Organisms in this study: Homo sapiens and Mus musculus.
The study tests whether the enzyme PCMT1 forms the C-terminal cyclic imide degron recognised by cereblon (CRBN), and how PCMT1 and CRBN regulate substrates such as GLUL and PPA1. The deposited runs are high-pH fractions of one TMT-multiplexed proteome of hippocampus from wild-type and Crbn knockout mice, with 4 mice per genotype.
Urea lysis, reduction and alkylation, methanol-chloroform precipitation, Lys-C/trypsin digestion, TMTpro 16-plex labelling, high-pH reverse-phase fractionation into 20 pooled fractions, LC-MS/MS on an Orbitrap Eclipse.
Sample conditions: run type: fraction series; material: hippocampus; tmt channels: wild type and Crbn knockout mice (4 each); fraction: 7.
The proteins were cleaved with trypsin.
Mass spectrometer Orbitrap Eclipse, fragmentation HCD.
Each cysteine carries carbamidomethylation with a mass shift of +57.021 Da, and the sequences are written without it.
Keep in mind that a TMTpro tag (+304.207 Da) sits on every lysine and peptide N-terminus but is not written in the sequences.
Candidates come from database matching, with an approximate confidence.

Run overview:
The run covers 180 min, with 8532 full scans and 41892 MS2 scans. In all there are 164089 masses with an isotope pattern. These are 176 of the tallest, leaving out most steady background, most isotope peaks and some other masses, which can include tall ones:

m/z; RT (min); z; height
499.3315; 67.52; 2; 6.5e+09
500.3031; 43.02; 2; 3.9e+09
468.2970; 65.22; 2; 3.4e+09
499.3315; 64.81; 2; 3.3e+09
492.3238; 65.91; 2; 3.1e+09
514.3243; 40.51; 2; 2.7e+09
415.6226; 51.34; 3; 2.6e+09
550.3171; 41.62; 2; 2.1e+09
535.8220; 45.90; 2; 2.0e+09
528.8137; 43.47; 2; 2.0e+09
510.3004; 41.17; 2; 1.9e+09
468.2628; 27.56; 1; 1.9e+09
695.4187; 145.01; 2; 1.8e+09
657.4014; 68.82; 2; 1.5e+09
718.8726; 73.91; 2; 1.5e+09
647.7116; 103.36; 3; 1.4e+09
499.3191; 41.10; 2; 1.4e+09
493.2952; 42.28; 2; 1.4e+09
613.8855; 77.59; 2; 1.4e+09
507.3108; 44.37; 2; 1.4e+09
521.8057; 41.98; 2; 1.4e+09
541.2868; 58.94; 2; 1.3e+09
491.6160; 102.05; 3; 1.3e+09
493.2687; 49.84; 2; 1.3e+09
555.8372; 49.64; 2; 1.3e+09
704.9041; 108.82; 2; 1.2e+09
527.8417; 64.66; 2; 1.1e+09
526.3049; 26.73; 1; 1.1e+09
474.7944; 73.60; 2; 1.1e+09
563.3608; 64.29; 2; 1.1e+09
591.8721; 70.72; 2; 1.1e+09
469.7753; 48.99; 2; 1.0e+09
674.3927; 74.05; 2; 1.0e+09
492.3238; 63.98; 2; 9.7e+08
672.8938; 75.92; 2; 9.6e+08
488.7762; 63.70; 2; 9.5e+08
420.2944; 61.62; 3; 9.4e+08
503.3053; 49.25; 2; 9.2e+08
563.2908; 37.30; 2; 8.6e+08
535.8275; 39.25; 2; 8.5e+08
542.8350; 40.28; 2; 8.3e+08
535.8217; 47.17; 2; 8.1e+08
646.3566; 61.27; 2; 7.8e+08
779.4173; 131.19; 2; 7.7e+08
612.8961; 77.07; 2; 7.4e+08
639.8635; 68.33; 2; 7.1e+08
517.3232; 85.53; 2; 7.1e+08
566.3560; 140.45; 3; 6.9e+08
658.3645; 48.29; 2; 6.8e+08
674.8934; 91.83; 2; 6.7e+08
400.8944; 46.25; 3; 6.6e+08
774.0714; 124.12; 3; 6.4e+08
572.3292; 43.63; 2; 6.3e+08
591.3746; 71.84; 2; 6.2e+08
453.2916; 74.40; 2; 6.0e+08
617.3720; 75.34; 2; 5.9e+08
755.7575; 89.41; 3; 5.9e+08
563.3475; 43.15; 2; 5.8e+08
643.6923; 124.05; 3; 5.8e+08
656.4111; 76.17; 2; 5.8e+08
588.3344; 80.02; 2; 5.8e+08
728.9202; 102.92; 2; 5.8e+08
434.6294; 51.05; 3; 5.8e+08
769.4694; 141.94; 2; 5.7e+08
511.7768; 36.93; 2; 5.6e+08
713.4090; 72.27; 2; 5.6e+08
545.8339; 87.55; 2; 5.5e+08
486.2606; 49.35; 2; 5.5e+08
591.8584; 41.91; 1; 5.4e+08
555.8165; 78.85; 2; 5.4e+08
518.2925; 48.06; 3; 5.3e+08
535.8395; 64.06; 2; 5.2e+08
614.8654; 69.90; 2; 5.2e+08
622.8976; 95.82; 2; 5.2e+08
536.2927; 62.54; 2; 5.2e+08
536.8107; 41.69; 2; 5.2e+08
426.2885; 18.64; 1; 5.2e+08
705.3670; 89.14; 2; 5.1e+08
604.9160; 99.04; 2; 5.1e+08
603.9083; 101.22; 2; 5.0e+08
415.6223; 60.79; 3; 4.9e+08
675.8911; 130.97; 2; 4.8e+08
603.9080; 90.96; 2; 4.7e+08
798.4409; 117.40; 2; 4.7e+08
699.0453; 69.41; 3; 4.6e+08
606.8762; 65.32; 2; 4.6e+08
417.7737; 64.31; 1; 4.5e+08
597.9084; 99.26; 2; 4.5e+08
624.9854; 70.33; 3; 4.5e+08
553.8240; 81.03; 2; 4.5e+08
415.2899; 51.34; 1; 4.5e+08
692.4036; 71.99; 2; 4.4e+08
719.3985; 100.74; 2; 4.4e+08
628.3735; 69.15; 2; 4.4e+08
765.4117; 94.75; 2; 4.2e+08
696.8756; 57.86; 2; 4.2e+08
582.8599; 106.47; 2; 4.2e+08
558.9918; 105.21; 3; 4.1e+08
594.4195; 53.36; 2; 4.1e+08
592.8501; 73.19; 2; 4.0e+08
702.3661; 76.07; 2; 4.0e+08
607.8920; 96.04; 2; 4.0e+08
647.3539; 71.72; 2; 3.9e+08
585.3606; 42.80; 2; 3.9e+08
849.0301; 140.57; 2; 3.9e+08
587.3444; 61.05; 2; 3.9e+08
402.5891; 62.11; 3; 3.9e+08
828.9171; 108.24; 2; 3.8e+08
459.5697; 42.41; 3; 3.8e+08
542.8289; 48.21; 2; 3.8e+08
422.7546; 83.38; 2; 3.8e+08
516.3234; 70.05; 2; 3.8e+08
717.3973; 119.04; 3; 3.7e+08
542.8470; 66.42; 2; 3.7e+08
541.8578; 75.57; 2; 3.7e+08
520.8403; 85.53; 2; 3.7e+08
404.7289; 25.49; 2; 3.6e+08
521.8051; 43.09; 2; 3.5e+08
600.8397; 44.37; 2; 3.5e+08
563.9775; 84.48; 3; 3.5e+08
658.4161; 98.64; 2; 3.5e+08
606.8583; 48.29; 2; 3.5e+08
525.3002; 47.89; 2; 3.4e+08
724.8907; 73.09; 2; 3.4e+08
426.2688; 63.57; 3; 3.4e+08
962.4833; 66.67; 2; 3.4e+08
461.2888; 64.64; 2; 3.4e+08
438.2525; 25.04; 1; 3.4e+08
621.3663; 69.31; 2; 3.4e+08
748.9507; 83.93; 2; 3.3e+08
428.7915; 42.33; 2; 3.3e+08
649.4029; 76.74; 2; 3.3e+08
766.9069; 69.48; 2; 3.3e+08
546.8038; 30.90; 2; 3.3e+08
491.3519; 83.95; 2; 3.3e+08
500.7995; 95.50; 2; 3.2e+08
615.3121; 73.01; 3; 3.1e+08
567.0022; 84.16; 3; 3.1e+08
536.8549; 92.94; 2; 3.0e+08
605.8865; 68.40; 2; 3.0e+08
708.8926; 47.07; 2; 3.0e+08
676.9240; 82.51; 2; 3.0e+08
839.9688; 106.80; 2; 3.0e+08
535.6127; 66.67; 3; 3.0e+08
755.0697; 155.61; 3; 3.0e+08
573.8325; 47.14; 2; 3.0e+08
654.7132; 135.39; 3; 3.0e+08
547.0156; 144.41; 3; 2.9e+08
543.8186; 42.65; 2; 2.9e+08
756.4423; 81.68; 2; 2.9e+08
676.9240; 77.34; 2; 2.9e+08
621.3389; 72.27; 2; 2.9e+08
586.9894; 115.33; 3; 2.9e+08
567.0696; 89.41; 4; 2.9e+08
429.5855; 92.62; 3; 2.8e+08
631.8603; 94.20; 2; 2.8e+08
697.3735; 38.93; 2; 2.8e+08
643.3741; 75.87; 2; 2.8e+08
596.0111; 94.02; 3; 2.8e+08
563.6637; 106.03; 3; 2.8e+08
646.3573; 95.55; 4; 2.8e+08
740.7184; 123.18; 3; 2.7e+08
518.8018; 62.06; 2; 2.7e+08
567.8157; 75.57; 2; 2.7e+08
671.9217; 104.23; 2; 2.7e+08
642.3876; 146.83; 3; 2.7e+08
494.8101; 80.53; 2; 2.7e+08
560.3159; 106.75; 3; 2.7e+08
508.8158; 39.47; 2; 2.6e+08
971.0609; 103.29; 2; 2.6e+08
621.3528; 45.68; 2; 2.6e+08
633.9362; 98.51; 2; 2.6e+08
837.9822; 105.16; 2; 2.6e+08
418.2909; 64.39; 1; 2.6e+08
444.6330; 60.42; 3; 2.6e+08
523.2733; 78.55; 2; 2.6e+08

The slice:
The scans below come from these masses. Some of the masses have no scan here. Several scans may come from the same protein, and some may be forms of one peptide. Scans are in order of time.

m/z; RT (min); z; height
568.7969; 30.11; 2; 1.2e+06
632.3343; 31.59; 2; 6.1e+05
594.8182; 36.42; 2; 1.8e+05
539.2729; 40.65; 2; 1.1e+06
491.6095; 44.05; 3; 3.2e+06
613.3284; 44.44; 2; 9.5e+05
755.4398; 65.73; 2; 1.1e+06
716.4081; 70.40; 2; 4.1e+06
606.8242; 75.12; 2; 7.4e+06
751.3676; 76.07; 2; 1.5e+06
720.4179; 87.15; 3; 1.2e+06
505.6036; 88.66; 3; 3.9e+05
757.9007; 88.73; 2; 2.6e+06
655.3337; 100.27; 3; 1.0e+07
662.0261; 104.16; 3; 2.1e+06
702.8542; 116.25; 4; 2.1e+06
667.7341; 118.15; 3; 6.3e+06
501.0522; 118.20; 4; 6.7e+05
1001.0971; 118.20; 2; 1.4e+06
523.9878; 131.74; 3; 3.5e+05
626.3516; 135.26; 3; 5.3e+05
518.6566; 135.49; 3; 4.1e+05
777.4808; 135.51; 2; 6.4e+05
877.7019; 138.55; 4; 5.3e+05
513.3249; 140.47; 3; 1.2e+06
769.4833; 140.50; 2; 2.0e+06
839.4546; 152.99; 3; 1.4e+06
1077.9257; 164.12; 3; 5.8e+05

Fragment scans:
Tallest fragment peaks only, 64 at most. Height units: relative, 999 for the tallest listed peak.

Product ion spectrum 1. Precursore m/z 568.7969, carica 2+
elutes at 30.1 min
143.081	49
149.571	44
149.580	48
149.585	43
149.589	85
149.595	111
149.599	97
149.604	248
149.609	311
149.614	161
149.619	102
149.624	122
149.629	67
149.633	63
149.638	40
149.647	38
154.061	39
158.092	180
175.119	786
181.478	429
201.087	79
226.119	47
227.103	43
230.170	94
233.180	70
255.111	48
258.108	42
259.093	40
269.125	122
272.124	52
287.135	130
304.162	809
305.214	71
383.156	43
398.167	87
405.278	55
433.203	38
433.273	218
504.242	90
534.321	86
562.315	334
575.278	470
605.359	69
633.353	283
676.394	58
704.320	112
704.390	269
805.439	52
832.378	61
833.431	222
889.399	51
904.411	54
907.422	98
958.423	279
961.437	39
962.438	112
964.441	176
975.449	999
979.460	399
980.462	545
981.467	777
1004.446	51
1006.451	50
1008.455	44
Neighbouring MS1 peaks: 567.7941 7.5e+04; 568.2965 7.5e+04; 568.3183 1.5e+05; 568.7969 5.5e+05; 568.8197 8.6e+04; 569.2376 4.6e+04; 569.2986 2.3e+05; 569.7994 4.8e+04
Peptide call: QEAAEER 99%
Peak identities:
  158.09 y1-NH3+
  175.12 y1+
  272.12 EAA internal
  287.14 y2-NH3+
  304.16 y2+
  305.21 intact tag
  405.28 a1+
  433.20 y3+
  433.27 b1+
  504.24 y4+
  534.32 a2+
  562.32 b2+
  575.28 y5+
  605.36 a3+
  633.35 b3+
  676.39 a4+
  704.32 y6+
  704.39 b4+
  805.44 a5+
  833.43 b5+

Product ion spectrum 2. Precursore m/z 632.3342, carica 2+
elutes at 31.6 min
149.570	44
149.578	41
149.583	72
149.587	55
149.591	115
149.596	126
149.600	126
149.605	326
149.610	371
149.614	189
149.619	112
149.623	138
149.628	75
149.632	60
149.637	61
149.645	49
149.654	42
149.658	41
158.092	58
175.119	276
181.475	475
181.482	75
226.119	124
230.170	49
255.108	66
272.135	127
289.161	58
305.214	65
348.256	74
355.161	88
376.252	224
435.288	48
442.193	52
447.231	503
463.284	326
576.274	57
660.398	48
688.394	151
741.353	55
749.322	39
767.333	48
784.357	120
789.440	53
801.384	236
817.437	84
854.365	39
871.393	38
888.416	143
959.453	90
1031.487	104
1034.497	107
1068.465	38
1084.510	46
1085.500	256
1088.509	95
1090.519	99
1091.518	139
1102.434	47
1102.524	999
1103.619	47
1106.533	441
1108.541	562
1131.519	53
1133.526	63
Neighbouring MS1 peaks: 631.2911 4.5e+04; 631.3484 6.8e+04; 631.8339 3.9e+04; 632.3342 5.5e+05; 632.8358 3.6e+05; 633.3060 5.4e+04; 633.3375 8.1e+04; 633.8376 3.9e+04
Peptide call: ASPQEGTNR 99%
Peak identities:
  158.09 y1-NH3+
  175.12 y1+
  272.14 y2-NH3+
  289.16 y2+
  305.21 intact tag
  348.26 a1+
  355.16 PQE internal
  376.25 b1+
  435.29 a2+
  442.19 SPQE internal
  447.23 y4+
  463.28 b2+
  576.27 y5+
  660.40 a4+
  688.39 b4+
  784.36 y7-NH3+
  789.44 a5+
  801.38 y7+
  817.44 b5+
  871.39 y8-NH3+
  888.42 y8+

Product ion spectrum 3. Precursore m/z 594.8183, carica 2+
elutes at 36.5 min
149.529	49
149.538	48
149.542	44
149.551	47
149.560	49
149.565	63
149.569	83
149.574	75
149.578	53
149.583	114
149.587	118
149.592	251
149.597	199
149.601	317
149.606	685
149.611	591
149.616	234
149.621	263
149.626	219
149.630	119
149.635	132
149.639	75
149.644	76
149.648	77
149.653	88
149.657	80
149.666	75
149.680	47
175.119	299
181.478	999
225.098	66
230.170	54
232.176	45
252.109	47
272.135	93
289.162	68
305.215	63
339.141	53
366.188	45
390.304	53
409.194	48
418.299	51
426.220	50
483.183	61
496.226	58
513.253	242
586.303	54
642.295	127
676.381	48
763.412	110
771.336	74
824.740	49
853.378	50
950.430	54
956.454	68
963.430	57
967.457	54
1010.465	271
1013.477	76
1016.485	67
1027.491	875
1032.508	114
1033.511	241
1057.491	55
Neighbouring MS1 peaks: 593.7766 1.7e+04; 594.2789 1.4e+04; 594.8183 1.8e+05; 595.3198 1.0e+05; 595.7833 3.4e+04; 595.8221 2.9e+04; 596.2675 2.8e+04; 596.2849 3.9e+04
Peptide call: LEESHNR 99%
Peak identities:
  175.12 y1+
  272.14 y2-NH3+
  289.16 y2+
  305.22 intact tag
  390.30 a1+
  409.19 y3-NH3+
  418.30 b1+
  426.22 y3+
  496.23 y4-NH3+
  513.25 y4+
  586.30 parent-NH3++
  642.30 y5+
  676.38 b3+
  763.41 b4+
  771.34 y6+

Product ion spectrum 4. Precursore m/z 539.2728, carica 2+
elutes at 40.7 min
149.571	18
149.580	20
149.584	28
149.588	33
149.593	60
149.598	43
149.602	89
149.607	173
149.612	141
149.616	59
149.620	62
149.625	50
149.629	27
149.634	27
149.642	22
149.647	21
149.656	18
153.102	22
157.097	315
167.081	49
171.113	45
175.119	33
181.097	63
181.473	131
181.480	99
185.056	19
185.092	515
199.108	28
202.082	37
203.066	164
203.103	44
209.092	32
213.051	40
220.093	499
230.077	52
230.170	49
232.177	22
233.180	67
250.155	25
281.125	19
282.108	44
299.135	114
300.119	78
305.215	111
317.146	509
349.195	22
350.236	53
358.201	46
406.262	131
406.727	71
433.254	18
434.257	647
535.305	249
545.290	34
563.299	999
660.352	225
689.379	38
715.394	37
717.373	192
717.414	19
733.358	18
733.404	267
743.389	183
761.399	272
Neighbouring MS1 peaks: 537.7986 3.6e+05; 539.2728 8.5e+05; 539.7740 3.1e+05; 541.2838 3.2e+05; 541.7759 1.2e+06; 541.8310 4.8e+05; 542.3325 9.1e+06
Peptide call: EEPTPSN 95%
Peak identities:
  157.10 PS-CO internal
  167.08 PS-H2O internal
  171.11 PT-CO internal
  181.10 PT-H2O internal
  185.09 PS internal
  199.11 PT internal
  202.08 y2-H2O+
  203.07 y2-NH3+
  220.09 y2+
  299.14 y3-H2O+
  300.12 y3-NH3+
  305.22 intact tag
  317.15 y3+
  406.26 a1+
  434.26 b1+
  535.31 a2+
  545.29 b2-H2O+
  563.30 b2+
  660.35 b3+
  733.40 a4+
  743.39 b4-H2O+
  761.40 b4+

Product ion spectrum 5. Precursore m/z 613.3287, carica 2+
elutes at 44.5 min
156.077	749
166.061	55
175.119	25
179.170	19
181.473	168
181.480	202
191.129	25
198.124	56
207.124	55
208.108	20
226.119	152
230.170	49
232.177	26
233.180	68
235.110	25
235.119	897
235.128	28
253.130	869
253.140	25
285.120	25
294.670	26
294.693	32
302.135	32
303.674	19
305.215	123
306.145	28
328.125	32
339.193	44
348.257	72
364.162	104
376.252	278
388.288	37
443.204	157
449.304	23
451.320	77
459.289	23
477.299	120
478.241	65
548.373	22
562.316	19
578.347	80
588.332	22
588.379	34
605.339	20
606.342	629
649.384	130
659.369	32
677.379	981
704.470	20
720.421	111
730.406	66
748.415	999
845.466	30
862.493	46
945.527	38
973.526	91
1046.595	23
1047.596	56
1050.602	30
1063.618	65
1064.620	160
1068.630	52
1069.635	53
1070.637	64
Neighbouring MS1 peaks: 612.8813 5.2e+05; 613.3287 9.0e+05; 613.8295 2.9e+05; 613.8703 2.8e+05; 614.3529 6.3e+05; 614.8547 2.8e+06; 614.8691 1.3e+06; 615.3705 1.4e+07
Peptide call: ATEAAPQPH 99%
Peak identities:
  156.08 y1+
  198.12 PQ-CO internal
  226.12 PQ internal
  235.12 y2-H2O+
  253.13 y2+
  302.14 TEA internal
  305.22 intact tag
  348.26 a1+
  364.16 y3-NH3+
  376.25 b1+
  449.30 a2+
  459.29 b2-H2O+
  477.30 b2+
  478.24 y4+
  578.35 a3+
  588.33 b3-H2O+
  606.34 b3+
  649.38 a4+
  659.37 b4-H2O+
  677.38 b4+
  720.42 a5+
  730.41 b5-H2O+
  748.42 b5+
  845.47 b6+
  945.53 a7+
  973.53 b7+

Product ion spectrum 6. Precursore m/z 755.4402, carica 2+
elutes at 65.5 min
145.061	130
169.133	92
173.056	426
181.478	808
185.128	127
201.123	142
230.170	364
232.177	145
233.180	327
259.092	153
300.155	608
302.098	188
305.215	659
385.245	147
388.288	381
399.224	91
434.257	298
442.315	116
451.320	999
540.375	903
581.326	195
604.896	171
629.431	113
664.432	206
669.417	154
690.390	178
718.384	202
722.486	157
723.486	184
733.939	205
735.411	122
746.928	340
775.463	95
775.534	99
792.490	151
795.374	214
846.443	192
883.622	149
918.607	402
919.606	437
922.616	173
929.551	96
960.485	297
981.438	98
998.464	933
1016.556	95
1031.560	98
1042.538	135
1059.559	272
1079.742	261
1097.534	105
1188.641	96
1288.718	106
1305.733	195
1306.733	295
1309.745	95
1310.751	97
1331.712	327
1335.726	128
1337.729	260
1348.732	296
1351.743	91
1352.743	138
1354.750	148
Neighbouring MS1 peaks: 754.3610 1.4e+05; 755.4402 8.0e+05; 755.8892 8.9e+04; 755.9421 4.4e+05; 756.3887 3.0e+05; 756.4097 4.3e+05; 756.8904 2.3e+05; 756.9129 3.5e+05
Peptide call: EFHQNVK 99%
Peak identities:
  305.22 intact tag
  434.26 b1+
  451.32 y1+
  581.33 b2+
  664.43 y3+
  690.39 a3+
  718.38 b3+
  746.93 parent-NH3++
  775.46 y4-NH3+
  792.49 y4+
  846.44 b4+
  929.55 y5+
  960.49 b5+
  1031.56 a6+
  1042.54 b6-NH3+
  1059.56 b6+

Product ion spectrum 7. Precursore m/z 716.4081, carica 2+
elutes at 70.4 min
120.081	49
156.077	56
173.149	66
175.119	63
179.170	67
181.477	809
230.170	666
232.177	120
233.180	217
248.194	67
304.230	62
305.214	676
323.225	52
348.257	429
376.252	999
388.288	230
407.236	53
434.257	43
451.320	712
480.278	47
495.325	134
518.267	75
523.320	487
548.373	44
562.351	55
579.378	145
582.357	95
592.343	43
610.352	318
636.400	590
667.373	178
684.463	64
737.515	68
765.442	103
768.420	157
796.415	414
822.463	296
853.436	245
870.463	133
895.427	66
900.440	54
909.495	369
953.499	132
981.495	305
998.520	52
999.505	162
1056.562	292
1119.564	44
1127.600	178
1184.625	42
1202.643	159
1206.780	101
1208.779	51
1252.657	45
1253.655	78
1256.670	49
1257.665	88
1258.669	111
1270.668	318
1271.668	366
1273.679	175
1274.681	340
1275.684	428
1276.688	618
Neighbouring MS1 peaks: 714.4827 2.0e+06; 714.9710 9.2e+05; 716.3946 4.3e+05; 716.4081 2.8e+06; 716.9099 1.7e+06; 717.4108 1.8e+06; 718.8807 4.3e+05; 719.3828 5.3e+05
Peptide call: AFSGEGQK 99%
Peak identities:
  120.08 F immonium
  305.21 intact tag
  348.26 a1+
  376.25 b1+
  451.32 y1+
  495.33 a2+
  523.32 b2+
  562.35 y2-NH3+
  579.38 y2+
  582.36 a3+
  592.34 b3-H2O+
  610.35 b3+
  636.40 y3+
  667.37 b4+
  765.44 y4+
  768.42 a5+
  796.42 b5+
  822.46 y5+
  853.44 b6+
  909.50 y6+
  953.50 a7+
  981.50 b7+
  1056.56 y7+

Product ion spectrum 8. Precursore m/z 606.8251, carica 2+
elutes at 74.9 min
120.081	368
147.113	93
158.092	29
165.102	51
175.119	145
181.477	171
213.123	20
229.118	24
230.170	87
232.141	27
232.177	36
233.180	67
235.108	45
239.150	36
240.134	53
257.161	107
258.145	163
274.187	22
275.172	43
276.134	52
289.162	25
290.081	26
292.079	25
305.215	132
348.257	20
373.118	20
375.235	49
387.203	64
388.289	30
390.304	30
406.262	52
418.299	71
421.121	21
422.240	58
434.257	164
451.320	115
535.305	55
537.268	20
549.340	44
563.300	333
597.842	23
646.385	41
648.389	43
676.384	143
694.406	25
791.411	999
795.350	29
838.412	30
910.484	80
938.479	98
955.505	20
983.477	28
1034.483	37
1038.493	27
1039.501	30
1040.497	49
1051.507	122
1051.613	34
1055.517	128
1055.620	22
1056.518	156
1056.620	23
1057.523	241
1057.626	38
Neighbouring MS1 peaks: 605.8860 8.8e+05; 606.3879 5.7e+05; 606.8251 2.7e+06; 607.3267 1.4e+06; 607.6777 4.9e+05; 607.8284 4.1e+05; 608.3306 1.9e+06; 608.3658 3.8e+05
Peptide call: LMCETVR 90%
Peak identities:
  158.09 y1-NH3+
  175.12 y1+
  257.16 y2-NH3+
  274.19 y2+
  305.22 intact tag
  375.24 y3+
  390.30 a1+
  418.30 b1+
  549.34 b2+
  795.35 y6+
  838.41 b4+

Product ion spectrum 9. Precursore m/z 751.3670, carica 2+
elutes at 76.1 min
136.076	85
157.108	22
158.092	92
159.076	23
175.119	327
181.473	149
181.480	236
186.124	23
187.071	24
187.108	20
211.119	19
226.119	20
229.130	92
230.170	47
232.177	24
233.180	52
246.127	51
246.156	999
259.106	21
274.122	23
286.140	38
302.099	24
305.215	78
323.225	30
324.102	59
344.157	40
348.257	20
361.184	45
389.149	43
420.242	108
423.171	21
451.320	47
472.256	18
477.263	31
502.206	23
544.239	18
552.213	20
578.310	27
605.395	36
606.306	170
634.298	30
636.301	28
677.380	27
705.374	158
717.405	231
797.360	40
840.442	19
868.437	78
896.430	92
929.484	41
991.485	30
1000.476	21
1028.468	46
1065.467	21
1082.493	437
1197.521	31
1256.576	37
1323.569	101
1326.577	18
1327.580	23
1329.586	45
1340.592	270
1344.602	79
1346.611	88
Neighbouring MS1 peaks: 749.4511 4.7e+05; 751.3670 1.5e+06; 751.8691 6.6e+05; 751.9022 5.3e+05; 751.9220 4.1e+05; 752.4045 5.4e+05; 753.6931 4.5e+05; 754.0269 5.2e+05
Peptide call: DGEVYCIDAR 99%
Peak identities:
  136.08 Y immonium
  157.11 y1-H2O+
  158.09 y1-NH3+
  159.08 GE-CO internal
  175.12 y1+
  187.07 GE internal
  229.13 y2-NH3+
  246.13 CI-CO internal
  246.16 y2+
  274.12 CI internal
  286.14 GEV internal
  305.22 intact tag
  324.10 YC internal
  344.16 y3-NH3+
  361.18 y3+
  389.15 CID internal
  420.24 b1+
  423.17 VYC internal
  477.26 b2+
  552.21 EVYC internal
  578.31 a3+
  606.31 b3+
  634.30 y5+
  677.38 a4+
  705.37 b4+
  797.36 y6+
  840.44 a5+
  868.44 b5+
  896.43 y7+
  1000.48 a6+
  1028.47 b6+
  1065.47 y9-NH3+
  1082.49 y9+
  1256.58 b8+

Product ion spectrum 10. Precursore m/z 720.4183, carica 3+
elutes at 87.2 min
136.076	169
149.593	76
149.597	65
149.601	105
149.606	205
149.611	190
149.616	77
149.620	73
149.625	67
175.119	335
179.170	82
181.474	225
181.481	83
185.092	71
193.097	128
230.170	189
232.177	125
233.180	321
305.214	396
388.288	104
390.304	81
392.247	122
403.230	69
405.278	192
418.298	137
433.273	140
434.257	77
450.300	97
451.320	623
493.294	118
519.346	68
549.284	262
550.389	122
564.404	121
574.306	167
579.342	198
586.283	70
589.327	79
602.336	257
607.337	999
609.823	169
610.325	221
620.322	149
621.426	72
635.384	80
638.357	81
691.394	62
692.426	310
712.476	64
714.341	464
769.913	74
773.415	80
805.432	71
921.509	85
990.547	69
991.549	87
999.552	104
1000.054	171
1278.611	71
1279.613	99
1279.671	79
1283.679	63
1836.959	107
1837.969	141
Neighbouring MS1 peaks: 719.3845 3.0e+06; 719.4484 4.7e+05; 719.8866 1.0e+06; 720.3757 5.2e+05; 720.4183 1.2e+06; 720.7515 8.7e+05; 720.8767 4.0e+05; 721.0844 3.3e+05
Peptide call: EDAVKEEEAVK 99%
Peak identities:
  305.21 intact tag
  434.26 b1+
  451.32 y1+
  549.28 b2+
  550.39 y2+
  620.32 b3+
  621.43 y3+
  769.91 b8++
  805.43 b9++
  990.55 y6-H2O+

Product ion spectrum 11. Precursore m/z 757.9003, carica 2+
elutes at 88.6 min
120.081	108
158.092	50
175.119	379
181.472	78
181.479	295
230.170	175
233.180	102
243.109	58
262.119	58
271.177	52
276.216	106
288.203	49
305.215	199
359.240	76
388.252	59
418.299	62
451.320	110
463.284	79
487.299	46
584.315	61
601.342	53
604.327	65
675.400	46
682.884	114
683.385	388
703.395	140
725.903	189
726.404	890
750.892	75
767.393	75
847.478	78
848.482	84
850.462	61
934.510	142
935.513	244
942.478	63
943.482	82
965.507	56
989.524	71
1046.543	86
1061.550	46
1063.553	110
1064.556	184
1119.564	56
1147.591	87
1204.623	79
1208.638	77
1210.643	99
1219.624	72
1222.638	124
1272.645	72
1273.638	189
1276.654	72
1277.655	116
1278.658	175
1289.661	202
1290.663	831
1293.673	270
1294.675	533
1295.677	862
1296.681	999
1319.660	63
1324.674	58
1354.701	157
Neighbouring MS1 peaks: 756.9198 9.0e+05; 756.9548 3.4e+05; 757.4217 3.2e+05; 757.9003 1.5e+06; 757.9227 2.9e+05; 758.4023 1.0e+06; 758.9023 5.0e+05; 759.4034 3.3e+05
Peptide call: M(+15.99)ESVFNQAIR 90%
Peak identities:
  120.08 F immonium
  158.09 y1-NH3+
  175.12 y1+
  271.18 y2-NH3+
  288.20 y2+
  305.22 intact tag
  359.24 y3+
  487.30 y4+
  584.32 y5-NH3+
  601.34 y5+
  604.33 b3-CH4SO+
  703.40 b4-CH4SO+
  725.90 parent-CH4SO++
  767.39 b4+
  847.48 y7+
  848.48 y7+ isotope
  850.46 b5-CH4SO+
  934.51 y8+
  1063.55 y9+

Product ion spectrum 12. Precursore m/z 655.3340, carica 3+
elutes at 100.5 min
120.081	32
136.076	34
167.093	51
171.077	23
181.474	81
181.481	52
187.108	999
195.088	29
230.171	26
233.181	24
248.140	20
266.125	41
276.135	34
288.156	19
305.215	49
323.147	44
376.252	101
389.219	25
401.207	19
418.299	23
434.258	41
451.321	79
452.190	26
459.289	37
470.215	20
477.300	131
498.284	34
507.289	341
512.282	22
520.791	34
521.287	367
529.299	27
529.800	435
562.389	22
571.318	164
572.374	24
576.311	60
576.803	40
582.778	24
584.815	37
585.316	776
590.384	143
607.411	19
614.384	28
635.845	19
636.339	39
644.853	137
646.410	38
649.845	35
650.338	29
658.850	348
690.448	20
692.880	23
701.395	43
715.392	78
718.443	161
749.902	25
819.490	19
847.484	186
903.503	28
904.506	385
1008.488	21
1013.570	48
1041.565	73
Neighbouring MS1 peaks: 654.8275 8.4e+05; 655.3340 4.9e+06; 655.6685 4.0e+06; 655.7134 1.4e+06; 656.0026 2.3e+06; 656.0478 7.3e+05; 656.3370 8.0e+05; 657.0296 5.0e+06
Peptide call: ATLQEGHQFLCSTPA 99%
Peak identities:
  120.08 F immonium
  167.09 GH-CO internal
  187.11 y2+
  195.09 GH internal
  248.14 QF-CO internal
  266.13 HQ internal
  276.14 QF internal
  288.16 y3+
  305.22 intact tag
  323.15 GHQ internal
  376.25 b1+
  389.22 QFL internal
  452.19 QEGH internal
  459.29 b2-H2O+
  470.22 GHQF internal
  477.30 b2+
  512.28 b7-H2O++
  521.29 b7++
  562.39 a3+
  572.37 b3-H2O+
  576.31 b8-H2O++
  576.80 b8-NH3++
  585.32 b8++
  590.38 b3+
  649.85 b9-H2O++
  650.34 b9-NH3++
  658.85 b9++
  690.45 a4+
  715.39 b10++
  718.44 b4+
  819.49 a5+
  847.48 b5+
  904.51 b6+
  1013.57 a7+
  1041.57 b7+

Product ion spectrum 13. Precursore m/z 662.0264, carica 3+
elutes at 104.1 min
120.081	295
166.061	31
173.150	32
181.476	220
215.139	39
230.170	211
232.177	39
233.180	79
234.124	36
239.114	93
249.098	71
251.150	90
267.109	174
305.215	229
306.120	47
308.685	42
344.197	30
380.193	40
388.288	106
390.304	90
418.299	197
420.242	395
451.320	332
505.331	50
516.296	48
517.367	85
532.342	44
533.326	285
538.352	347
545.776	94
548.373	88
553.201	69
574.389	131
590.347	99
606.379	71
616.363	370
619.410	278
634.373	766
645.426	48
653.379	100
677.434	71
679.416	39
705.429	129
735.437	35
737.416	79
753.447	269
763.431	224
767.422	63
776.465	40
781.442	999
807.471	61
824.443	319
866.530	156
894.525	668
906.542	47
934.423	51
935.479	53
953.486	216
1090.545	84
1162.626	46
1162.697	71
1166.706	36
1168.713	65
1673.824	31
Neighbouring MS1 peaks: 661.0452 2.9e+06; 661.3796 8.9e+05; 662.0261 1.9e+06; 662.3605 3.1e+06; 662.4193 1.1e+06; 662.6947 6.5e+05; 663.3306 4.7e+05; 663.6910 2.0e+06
Peptide call: DLTFLHEGNDSK 99%
Peak identities:
  120.08 F immonium
  215.14 LT internal
  239.11 HE-CO internal
  249.10 HE-H2O internal
  251.15 LH internal
  267.11 HE internal
  305.22 intact tag
  380.19 LHE internal
  420.24 b1+
  451.32 y1+
  505.33 a2+
  516.30 b6++
  533.33 b2+
  538.35 y2+
  545.78 y7++
  606.38 a3+
  616.36 b3-H2O+
  634.37 b3+
  653.38 y3+
  753.45 a4+
  763.43 b4-H2O+
  767.42 y4+
  781.44 b4+
  824.44 y5+
  866.53 a5+
  894.53 b5+
  935.48 y6-H2O+
  953.49 y6+
  1090.55 y7+

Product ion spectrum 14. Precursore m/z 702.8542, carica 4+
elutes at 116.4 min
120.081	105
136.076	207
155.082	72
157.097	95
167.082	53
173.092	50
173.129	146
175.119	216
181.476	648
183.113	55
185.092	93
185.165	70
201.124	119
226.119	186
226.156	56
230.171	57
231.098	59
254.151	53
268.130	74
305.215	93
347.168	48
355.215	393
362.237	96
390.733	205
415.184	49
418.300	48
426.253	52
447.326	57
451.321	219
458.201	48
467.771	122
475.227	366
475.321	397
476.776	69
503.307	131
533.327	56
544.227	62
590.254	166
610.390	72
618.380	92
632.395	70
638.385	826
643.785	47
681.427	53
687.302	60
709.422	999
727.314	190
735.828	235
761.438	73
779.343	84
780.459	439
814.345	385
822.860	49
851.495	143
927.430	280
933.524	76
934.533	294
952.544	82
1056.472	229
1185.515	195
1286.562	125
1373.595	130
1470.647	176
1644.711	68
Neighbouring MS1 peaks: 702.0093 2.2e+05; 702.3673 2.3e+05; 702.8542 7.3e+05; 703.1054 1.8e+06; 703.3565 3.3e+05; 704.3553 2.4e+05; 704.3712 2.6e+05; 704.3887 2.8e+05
Peptide call: GLYAAATVISSPSTEELSHDQGDR 99%
Peak identities:
  136.08 Y immonium
  155.08 AT-H2O internal
  157.10 SP-CO internal
  167.08 SP-H2O internal
  173.09 AT internal
  173.13 TV-CO internal
  175.12 y1+
  183.11 TV-H2O internal
  185.09 SP internal
  201.12 TV internal
  231.10 TE internal
  305.22 intact tag
  347.17 y3+
  362.24 b1+
  415.18 PSTE internal
  447.33 a2+
  458.20 y4-NH3+
  475.23 y4+
  475.32 b2+
  544.23 PSTEE internal
  590.25 y5+
  610.39 a3+
  638.39 b3+
  643.79 y11++
  681.43 a4+
  687.30 y12++
  709.42 b4+
  727.31 y6+
  735.83 y13++
  779.34 y14++
  780.46 b5+
  814.35 y7+
  822.86 y15++
  851.50 b6+
  927.43 y8+
  934.53 b7-H2O+
  952.54 b7+
  1056.47 y9+
  1185.52 y10+
  1286.56 y11+
  1373.60 y12+
  1470.65 y13+
  1644.71 y15+

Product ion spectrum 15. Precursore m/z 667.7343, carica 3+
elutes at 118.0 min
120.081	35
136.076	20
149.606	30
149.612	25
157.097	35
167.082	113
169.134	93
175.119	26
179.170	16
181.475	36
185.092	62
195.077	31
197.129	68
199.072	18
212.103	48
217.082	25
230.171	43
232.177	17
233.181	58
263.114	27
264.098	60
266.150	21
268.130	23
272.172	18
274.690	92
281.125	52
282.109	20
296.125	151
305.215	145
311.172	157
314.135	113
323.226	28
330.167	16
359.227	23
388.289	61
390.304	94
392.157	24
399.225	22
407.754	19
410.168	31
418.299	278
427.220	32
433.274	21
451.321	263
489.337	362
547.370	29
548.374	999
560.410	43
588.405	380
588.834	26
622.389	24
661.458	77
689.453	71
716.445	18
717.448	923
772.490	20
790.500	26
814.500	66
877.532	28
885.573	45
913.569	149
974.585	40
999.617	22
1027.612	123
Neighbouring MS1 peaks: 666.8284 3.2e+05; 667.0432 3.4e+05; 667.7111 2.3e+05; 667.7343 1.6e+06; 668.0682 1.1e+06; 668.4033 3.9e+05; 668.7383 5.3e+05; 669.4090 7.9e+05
Peptide call: IAVEPVNPSELPK 99%
Peak identities:
  157.10 PS-CO internal
  167.08 PS-H2O internal
  169.13 PV-CO internal
  185.09 PS internal
  197.13 PV internal
  199.07 SE-H2O internal
  212.10 NP internal
  217.08 SE internal
  274.69 y2++
  296.13 PSE-H2O internal
  305.22 intact tag
  311.17 PVN internal
  314.14 PSE internal
  330.17 SEL internal
  390.30 a1+
  418.30 b1+
  427.22 PSEL internal
  451.32 y1+
  489.34 b2+
  548.37 y2+
  560.41 a3+
  588.41 b3+
  661.46 y3+
  689.45 a4+
  717.45 b4+
  772.49 y4-H2O+
  790.50 y4+
  814.50 b5+
  877.53 y5+
  885.57 a6+
  913.57 b6+
  974.59 y6+
  999.62 a7+
  1027.61 b7+

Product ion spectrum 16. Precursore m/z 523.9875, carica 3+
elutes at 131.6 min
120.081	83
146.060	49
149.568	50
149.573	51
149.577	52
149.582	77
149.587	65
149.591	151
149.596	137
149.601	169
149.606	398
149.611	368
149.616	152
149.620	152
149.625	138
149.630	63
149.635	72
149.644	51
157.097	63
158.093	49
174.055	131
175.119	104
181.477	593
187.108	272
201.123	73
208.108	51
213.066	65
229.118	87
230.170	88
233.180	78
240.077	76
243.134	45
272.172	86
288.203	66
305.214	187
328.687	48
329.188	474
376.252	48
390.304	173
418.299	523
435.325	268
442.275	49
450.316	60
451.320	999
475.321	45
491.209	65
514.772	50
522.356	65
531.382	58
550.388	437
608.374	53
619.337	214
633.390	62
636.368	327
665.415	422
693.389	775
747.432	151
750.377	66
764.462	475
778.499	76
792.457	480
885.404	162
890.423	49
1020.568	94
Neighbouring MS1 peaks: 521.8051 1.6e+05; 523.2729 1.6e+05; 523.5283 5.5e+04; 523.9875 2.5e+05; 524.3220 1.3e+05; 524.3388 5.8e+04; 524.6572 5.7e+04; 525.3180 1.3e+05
Peptide call: LW(+31.99)GVIDVK 90%
Peak identities:
  305.21 intact tag
  390.30 a1+
  418.30 b1+
  451.32 y1+
  550.39 y2+
  608.37 a2+
  636.37 b2+
  665.42 y3+
  693.39 b3+
  764.46 a4+
  778.50 y4+
  792.46 b4+
  1020.57 b6+

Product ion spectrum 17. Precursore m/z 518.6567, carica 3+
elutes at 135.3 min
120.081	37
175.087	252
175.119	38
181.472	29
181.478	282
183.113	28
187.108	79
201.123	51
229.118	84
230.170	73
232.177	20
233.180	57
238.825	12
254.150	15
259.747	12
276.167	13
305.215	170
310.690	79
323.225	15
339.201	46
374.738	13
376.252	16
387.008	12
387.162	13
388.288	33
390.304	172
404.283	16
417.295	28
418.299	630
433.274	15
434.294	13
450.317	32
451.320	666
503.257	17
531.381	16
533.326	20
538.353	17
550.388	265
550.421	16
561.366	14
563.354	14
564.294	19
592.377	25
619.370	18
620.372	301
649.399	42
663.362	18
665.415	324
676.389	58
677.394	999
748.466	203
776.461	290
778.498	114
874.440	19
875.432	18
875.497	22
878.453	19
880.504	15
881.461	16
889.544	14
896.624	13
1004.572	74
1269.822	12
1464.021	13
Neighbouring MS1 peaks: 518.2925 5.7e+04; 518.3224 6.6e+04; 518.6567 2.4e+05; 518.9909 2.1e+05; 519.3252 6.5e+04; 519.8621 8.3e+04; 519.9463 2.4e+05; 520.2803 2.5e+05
Against scan 16, this peptide measures about 15.99 Da lighter. Recurring here: that scan's b1+, y1+, y2+, y3+ and y4+. Moved by the same mass: scan 16's b2+ to 620.37, b3+ to 677.39, b4+ to 776.46, b6+ to 1004.57.
Peptide call: LW(+15.99)GVIDVK 90%
Peak identities:
  201.12 ID-CO internal
  229.12 ID internal
  305.22 intact tag
  390.30 a1+
  418.30 b1+
  434.29 y1-NH3+
  451.32 y1+
  550.39 y2+
  592.38 a2+
  620.37 b2+
  649.40 a3+
  665.42 y3+
  677.39 b3+
  748.47 a4+
  776.46 b4+
  778.50 y4+
  889.54 b5+
  1004.57 b6+

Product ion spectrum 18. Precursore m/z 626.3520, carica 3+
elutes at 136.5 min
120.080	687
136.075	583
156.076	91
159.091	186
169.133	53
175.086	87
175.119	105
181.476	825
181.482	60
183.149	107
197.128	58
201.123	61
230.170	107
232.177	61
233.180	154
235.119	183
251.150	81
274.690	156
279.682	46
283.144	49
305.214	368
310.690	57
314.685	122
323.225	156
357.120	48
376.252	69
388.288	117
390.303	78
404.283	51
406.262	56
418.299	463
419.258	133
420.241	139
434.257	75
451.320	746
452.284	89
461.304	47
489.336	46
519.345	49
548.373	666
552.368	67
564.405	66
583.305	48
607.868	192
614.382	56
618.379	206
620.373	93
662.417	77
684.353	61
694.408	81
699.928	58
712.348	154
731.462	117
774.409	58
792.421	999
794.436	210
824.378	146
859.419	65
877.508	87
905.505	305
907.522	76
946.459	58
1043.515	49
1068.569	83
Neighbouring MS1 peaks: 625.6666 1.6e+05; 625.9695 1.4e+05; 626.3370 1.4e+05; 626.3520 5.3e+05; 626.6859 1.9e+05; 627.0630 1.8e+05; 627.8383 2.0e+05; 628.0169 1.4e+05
Peptide call: LW(+15.99)GDIYFNPK 90%
Peak identities:
  120.08 F immonium
  136.08 Y immonium
  159.09 W immonium
  274.69 y2++
  305.21 intact tag
  390.30 a1+
  418.30 b1+
  451.32 y1+
  548.37 y2+
  620.37 b2+
  662.42 y3+
  774.41 b4-H2O+
  792.42 b4+
  877.51 a5+
  905.51 b5+
  1068.57 b6+

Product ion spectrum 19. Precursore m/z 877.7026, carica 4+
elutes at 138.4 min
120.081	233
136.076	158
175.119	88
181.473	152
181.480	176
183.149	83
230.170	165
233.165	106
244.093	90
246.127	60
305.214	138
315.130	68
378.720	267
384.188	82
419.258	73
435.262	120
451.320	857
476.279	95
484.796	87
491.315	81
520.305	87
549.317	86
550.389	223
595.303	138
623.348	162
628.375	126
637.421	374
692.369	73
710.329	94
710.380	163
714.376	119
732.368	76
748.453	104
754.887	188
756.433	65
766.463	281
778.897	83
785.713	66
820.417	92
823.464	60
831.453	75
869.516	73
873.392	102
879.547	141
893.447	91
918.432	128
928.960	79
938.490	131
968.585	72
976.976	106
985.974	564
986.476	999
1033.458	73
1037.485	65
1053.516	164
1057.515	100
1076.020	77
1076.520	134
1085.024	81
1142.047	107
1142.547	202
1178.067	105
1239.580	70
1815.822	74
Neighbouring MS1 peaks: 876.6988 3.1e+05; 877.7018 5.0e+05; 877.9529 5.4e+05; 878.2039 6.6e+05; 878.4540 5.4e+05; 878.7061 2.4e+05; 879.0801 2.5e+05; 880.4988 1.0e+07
Peptide call: NGFSLDDGELRPYSDPTNAQFLESVK 99%
Peak identities:
  120.08 F immonium
  136.08 Y immonium
  305.21 intact tag
  384.19 PTNA internal
  419.26 b1+
  451.32 y1+
  476.28 b2+
  550.39 y2+
  623.35 b3+
  637.42 y3+
  692.37 b4-H2O+
  710.38 b4+
  748.45 y4-H2O+
  754.89 b11++
  766.46 y4+
  823.46 b5+
  879.55 y5+
  938.49 b6+
  976.98 b15-H2O++
  985.97 b15++
  986.48 b15++ isotope
  1053.52 b7+
  1076.02 b17-H2O++
  1076.52 b17-NH3++
  1085.02 b17++
  1142.05 b18++
  1142.55 b18++ isotope
  1239.58 b9+

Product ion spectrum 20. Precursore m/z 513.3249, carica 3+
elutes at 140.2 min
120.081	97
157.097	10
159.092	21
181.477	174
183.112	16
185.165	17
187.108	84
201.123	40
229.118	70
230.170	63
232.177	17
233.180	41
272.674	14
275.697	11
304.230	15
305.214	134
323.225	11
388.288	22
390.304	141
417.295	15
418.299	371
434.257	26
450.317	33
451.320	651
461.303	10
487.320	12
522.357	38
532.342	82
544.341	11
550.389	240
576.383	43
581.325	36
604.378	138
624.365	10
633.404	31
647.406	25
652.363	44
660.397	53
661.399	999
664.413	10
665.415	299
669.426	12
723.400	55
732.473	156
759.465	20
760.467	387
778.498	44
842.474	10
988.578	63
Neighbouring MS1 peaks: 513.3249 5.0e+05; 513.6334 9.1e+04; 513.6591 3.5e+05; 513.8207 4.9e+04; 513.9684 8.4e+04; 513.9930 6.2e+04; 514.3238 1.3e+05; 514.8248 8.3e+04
Against scan 17, this peptide measures about 16.00 Da lighter. Recurring here: that scan's b1+, y1+, y2+, y3+ and y4+. Moved by the same mass: scan 17's b2+ to 604.38, b3+ to 661.40, b4+ to 760.47, b6+ to 988.58.
Peptide call: LWGVIDVK 99%
Peak identities:
  157.10 GV internal
  159.09 W immonium
  201.12 ID-CO internal
  229.12 ID internal
  275.70 y2++
  305.21 intact tag
  390.30 a1+
  418.30 b1+
  451.32 y1+
  550.39 y2+
  576.38 a2+
  604.38 b2+
  633.40 a3+
  647.41 y3-H2O+
  661.40 b3+
  665.42 y3+
  732.47 a4+
  760.47 b4+
  778.50 y4+
  988.58 b6+

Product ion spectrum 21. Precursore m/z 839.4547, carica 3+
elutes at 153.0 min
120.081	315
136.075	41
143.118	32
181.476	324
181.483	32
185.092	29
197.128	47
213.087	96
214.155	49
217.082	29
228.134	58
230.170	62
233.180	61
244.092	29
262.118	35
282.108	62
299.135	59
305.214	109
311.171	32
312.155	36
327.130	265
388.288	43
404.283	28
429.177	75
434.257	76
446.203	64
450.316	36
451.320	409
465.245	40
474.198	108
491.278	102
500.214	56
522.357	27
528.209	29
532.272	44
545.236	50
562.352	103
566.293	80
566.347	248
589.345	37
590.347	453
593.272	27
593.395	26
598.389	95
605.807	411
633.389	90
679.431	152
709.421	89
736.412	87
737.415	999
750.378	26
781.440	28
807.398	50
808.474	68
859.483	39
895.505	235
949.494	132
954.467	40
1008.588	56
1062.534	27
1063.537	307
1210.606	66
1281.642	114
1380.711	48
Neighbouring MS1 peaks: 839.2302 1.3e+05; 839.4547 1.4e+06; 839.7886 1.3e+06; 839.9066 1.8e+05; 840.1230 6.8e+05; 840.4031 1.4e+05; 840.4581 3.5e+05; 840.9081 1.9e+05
Peptide call: EGVFPDNFAVQISELDK 99%
Peak identities:
  120.08 F immonium
  185.09 PD-CO internal
  213.09 PD internal
  217.08 SE internal
  228.13 VQ internal
  262.12 NF internal
  305.21 intact tag
  327.13 PDN internal
  434.26 b1+
  451.32 y1+
  474.20 FPDN internal
  491.28 b2+
  545.24 PDNFA internal
  562.35 a3+
  566.35 y2+
  590.35 b3+
  679.43 y3+
  709.42 a4+
  737.42 b4+
  808.47 y4+
  895.51 y5+
  949.49 b6+
  1008.59 y6+
  1063.54 b7+
  1210.61 b8+
  1281.64 b9+
  1380.71 b10+

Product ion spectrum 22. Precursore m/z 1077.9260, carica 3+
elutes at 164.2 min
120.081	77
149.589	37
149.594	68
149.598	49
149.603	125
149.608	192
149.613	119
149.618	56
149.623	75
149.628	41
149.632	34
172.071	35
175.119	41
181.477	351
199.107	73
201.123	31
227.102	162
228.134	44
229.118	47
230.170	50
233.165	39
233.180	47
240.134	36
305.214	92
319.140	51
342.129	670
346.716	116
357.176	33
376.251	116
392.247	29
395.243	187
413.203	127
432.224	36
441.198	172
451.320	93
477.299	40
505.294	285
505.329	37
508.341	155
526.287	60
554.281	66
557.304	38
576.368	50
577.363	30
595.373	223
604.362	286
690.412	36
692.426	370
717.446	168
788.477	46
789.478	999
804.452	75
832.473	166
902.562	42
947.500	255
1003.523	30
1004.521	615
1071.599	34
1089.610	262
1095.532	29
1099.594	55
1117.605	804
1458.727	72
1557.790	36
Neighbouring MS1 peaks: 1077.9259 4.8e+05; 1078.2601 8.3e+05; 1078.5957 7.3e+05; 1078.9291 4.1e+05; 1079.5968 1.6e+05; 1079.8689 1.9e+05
Peptide call: AEVLDDGLPEDVLFGNLDLLPPSGK 99%
Peak identities:
  120.08 F immonium
  172.07 GN internal
  199.11 PE-CO internal
  201.12 EV-CO internal
  227.10 PE internal
  228.13 NL internal
  229.12 EV internal
  305.21 intact tag
  319.14 FGN internal
  342.13 PED internal
  346.72 y4++
  376.25 b1+
  395.24 y5++
  432.22 LFGN internal
  441.20 PEDV internal
  451.32 y1+
  477.30 a2+
  505.29 b2+
  508.34 y2+
  554.28 PEDVL internal
  576.37 a3+
  577.36 y3-H2O+
  595.37 y3+
  604.36 b3+
  692.43 y4+
  717.45 b4+
  789.48 y5+
  832.47 b5+
  902.56 y6+
  947.50 b6+
  1004.52 b7+
  1089.61 a8+
  1099.59 b8-H2O+
  1117.61 b8+
  1458.73 b11+
  1557.79 b12+

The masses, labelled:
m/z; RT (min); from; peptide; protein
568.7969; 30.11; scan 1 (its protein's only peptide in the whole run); QEAAEER; Ppp3cc (or a close relative) (rests on one peptide)
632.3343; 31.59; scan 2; ASPQEGTNR; Ehmt1
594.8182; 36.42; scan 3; LEESHNR; Ccar2
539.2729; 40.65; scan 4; EEPTPSN; Ccar2
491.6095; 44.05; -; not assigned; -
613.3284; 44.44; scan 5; ATEAAPQPH; Ccar2
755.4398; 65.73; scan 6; EFHQNVK; Chordc1
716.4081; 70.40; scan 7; AFSGEGQK; Ubxn2b
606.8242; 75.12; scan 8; LMCETVR; Rapgef2
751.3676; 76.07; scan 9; DGEVYCIDAR; Ehmt1 (or a close relative)
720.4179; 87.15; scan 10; EDAVKEEEAVK; Ccar2
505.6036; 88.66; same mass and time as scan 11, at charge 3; M(+15.99)ESVFNQAIR; Cyfip2
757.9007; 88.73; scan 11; M(+15.99)ESVFNQAIR; Cyfip2
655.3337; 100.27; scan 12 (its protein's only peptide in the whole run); ATLQEGHQFLCSTPA; Nudt2 (rests on one peptide)
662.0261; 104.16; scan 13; DLTFLHEGNDSK; Rapgef2
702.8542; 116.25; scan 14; GLYAAATVISSPSTEELSHDQGDR; Rapgef2
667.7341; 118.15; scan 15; IAVEPVNPSELPK; Eftud2
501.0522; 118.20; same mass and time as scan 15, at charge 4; IAVEPVNPSELPK; Eftud2
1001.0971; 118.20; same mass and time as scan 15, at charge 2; IAVEPVNPSELPK; Eftud2
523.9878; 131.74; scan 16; LW(+31.99)GVIDVK; Chordc1
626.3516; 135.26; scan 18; LW(+15.99)GDIYFNPK; Eftud2
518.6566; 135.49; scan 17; LW(+15.99)GVIDVK; Chordc1
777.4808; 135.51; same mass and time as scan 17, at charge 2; LW(+15.99)GVIDVK; Chordc1
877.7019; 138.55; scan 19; NGFSLDDGELRPYSDPTNAQFLESVK; Ubxn2b
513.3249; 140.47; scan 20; LWGVIDVK; Chordc1
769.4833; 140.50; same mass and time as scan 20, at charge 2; LWGVIDVK; Chordc1
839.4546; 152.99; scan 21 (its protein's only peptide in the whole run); EGVFPDNFAVQISELDK; Cd2ap (rests on one peptide)
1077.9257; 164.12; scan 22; AEVLDDGLPEDVLFGNLDLLPPSGK; Ccar2

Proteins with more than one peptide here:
- Scans 2 and 9: 2 peptides of Histone-lysine N-methyltransferase EHMT1 (Ehmt1, Q5DW34). These scans cover residues 80-88 and 1179-1188 of its 1296 residues. 1 of the peptides could also come from a close relative.
- Scans 3, 4, 5, 10 and 22: 5 peptides of Cell cycle and apoptosis regulator protein 2 (Ccar2, Q8VDP4). These scans cover residues 447-455, 580-590, 763-787, 839-845 and 916-922 of its 922 residues.
- Scans 6, 16, 17 and 20: 2 peptides of Cysteine and histidine-rich domain-containing protein 1 (Chordc1, Q9D1P4). These scans cover residues 275-289 of its 331 residues.
- Scans 7 and 19: 2 peptides of UBX domain-containing protein 2B (Ubxn2b, Q0KL01). These scans cover residues 151-176 and 214-221 of its 331 residues.
- Scans 8, 13 and 14: 3 peptides of Rap guanine nucleotide exchange factor 2 (Rapgef2, A0A0A6YWG7). These scans cover residues 35-41, 1024-1035 and 1360-1383 of its 1644 residues.
- Scans 15 and 18: 2 peptides of 116 kDa U5 small nuclear ribonucleoprotein component (Eftud2, O08810). These scans cover residues 342-351 and 589-601 of its 971 residues.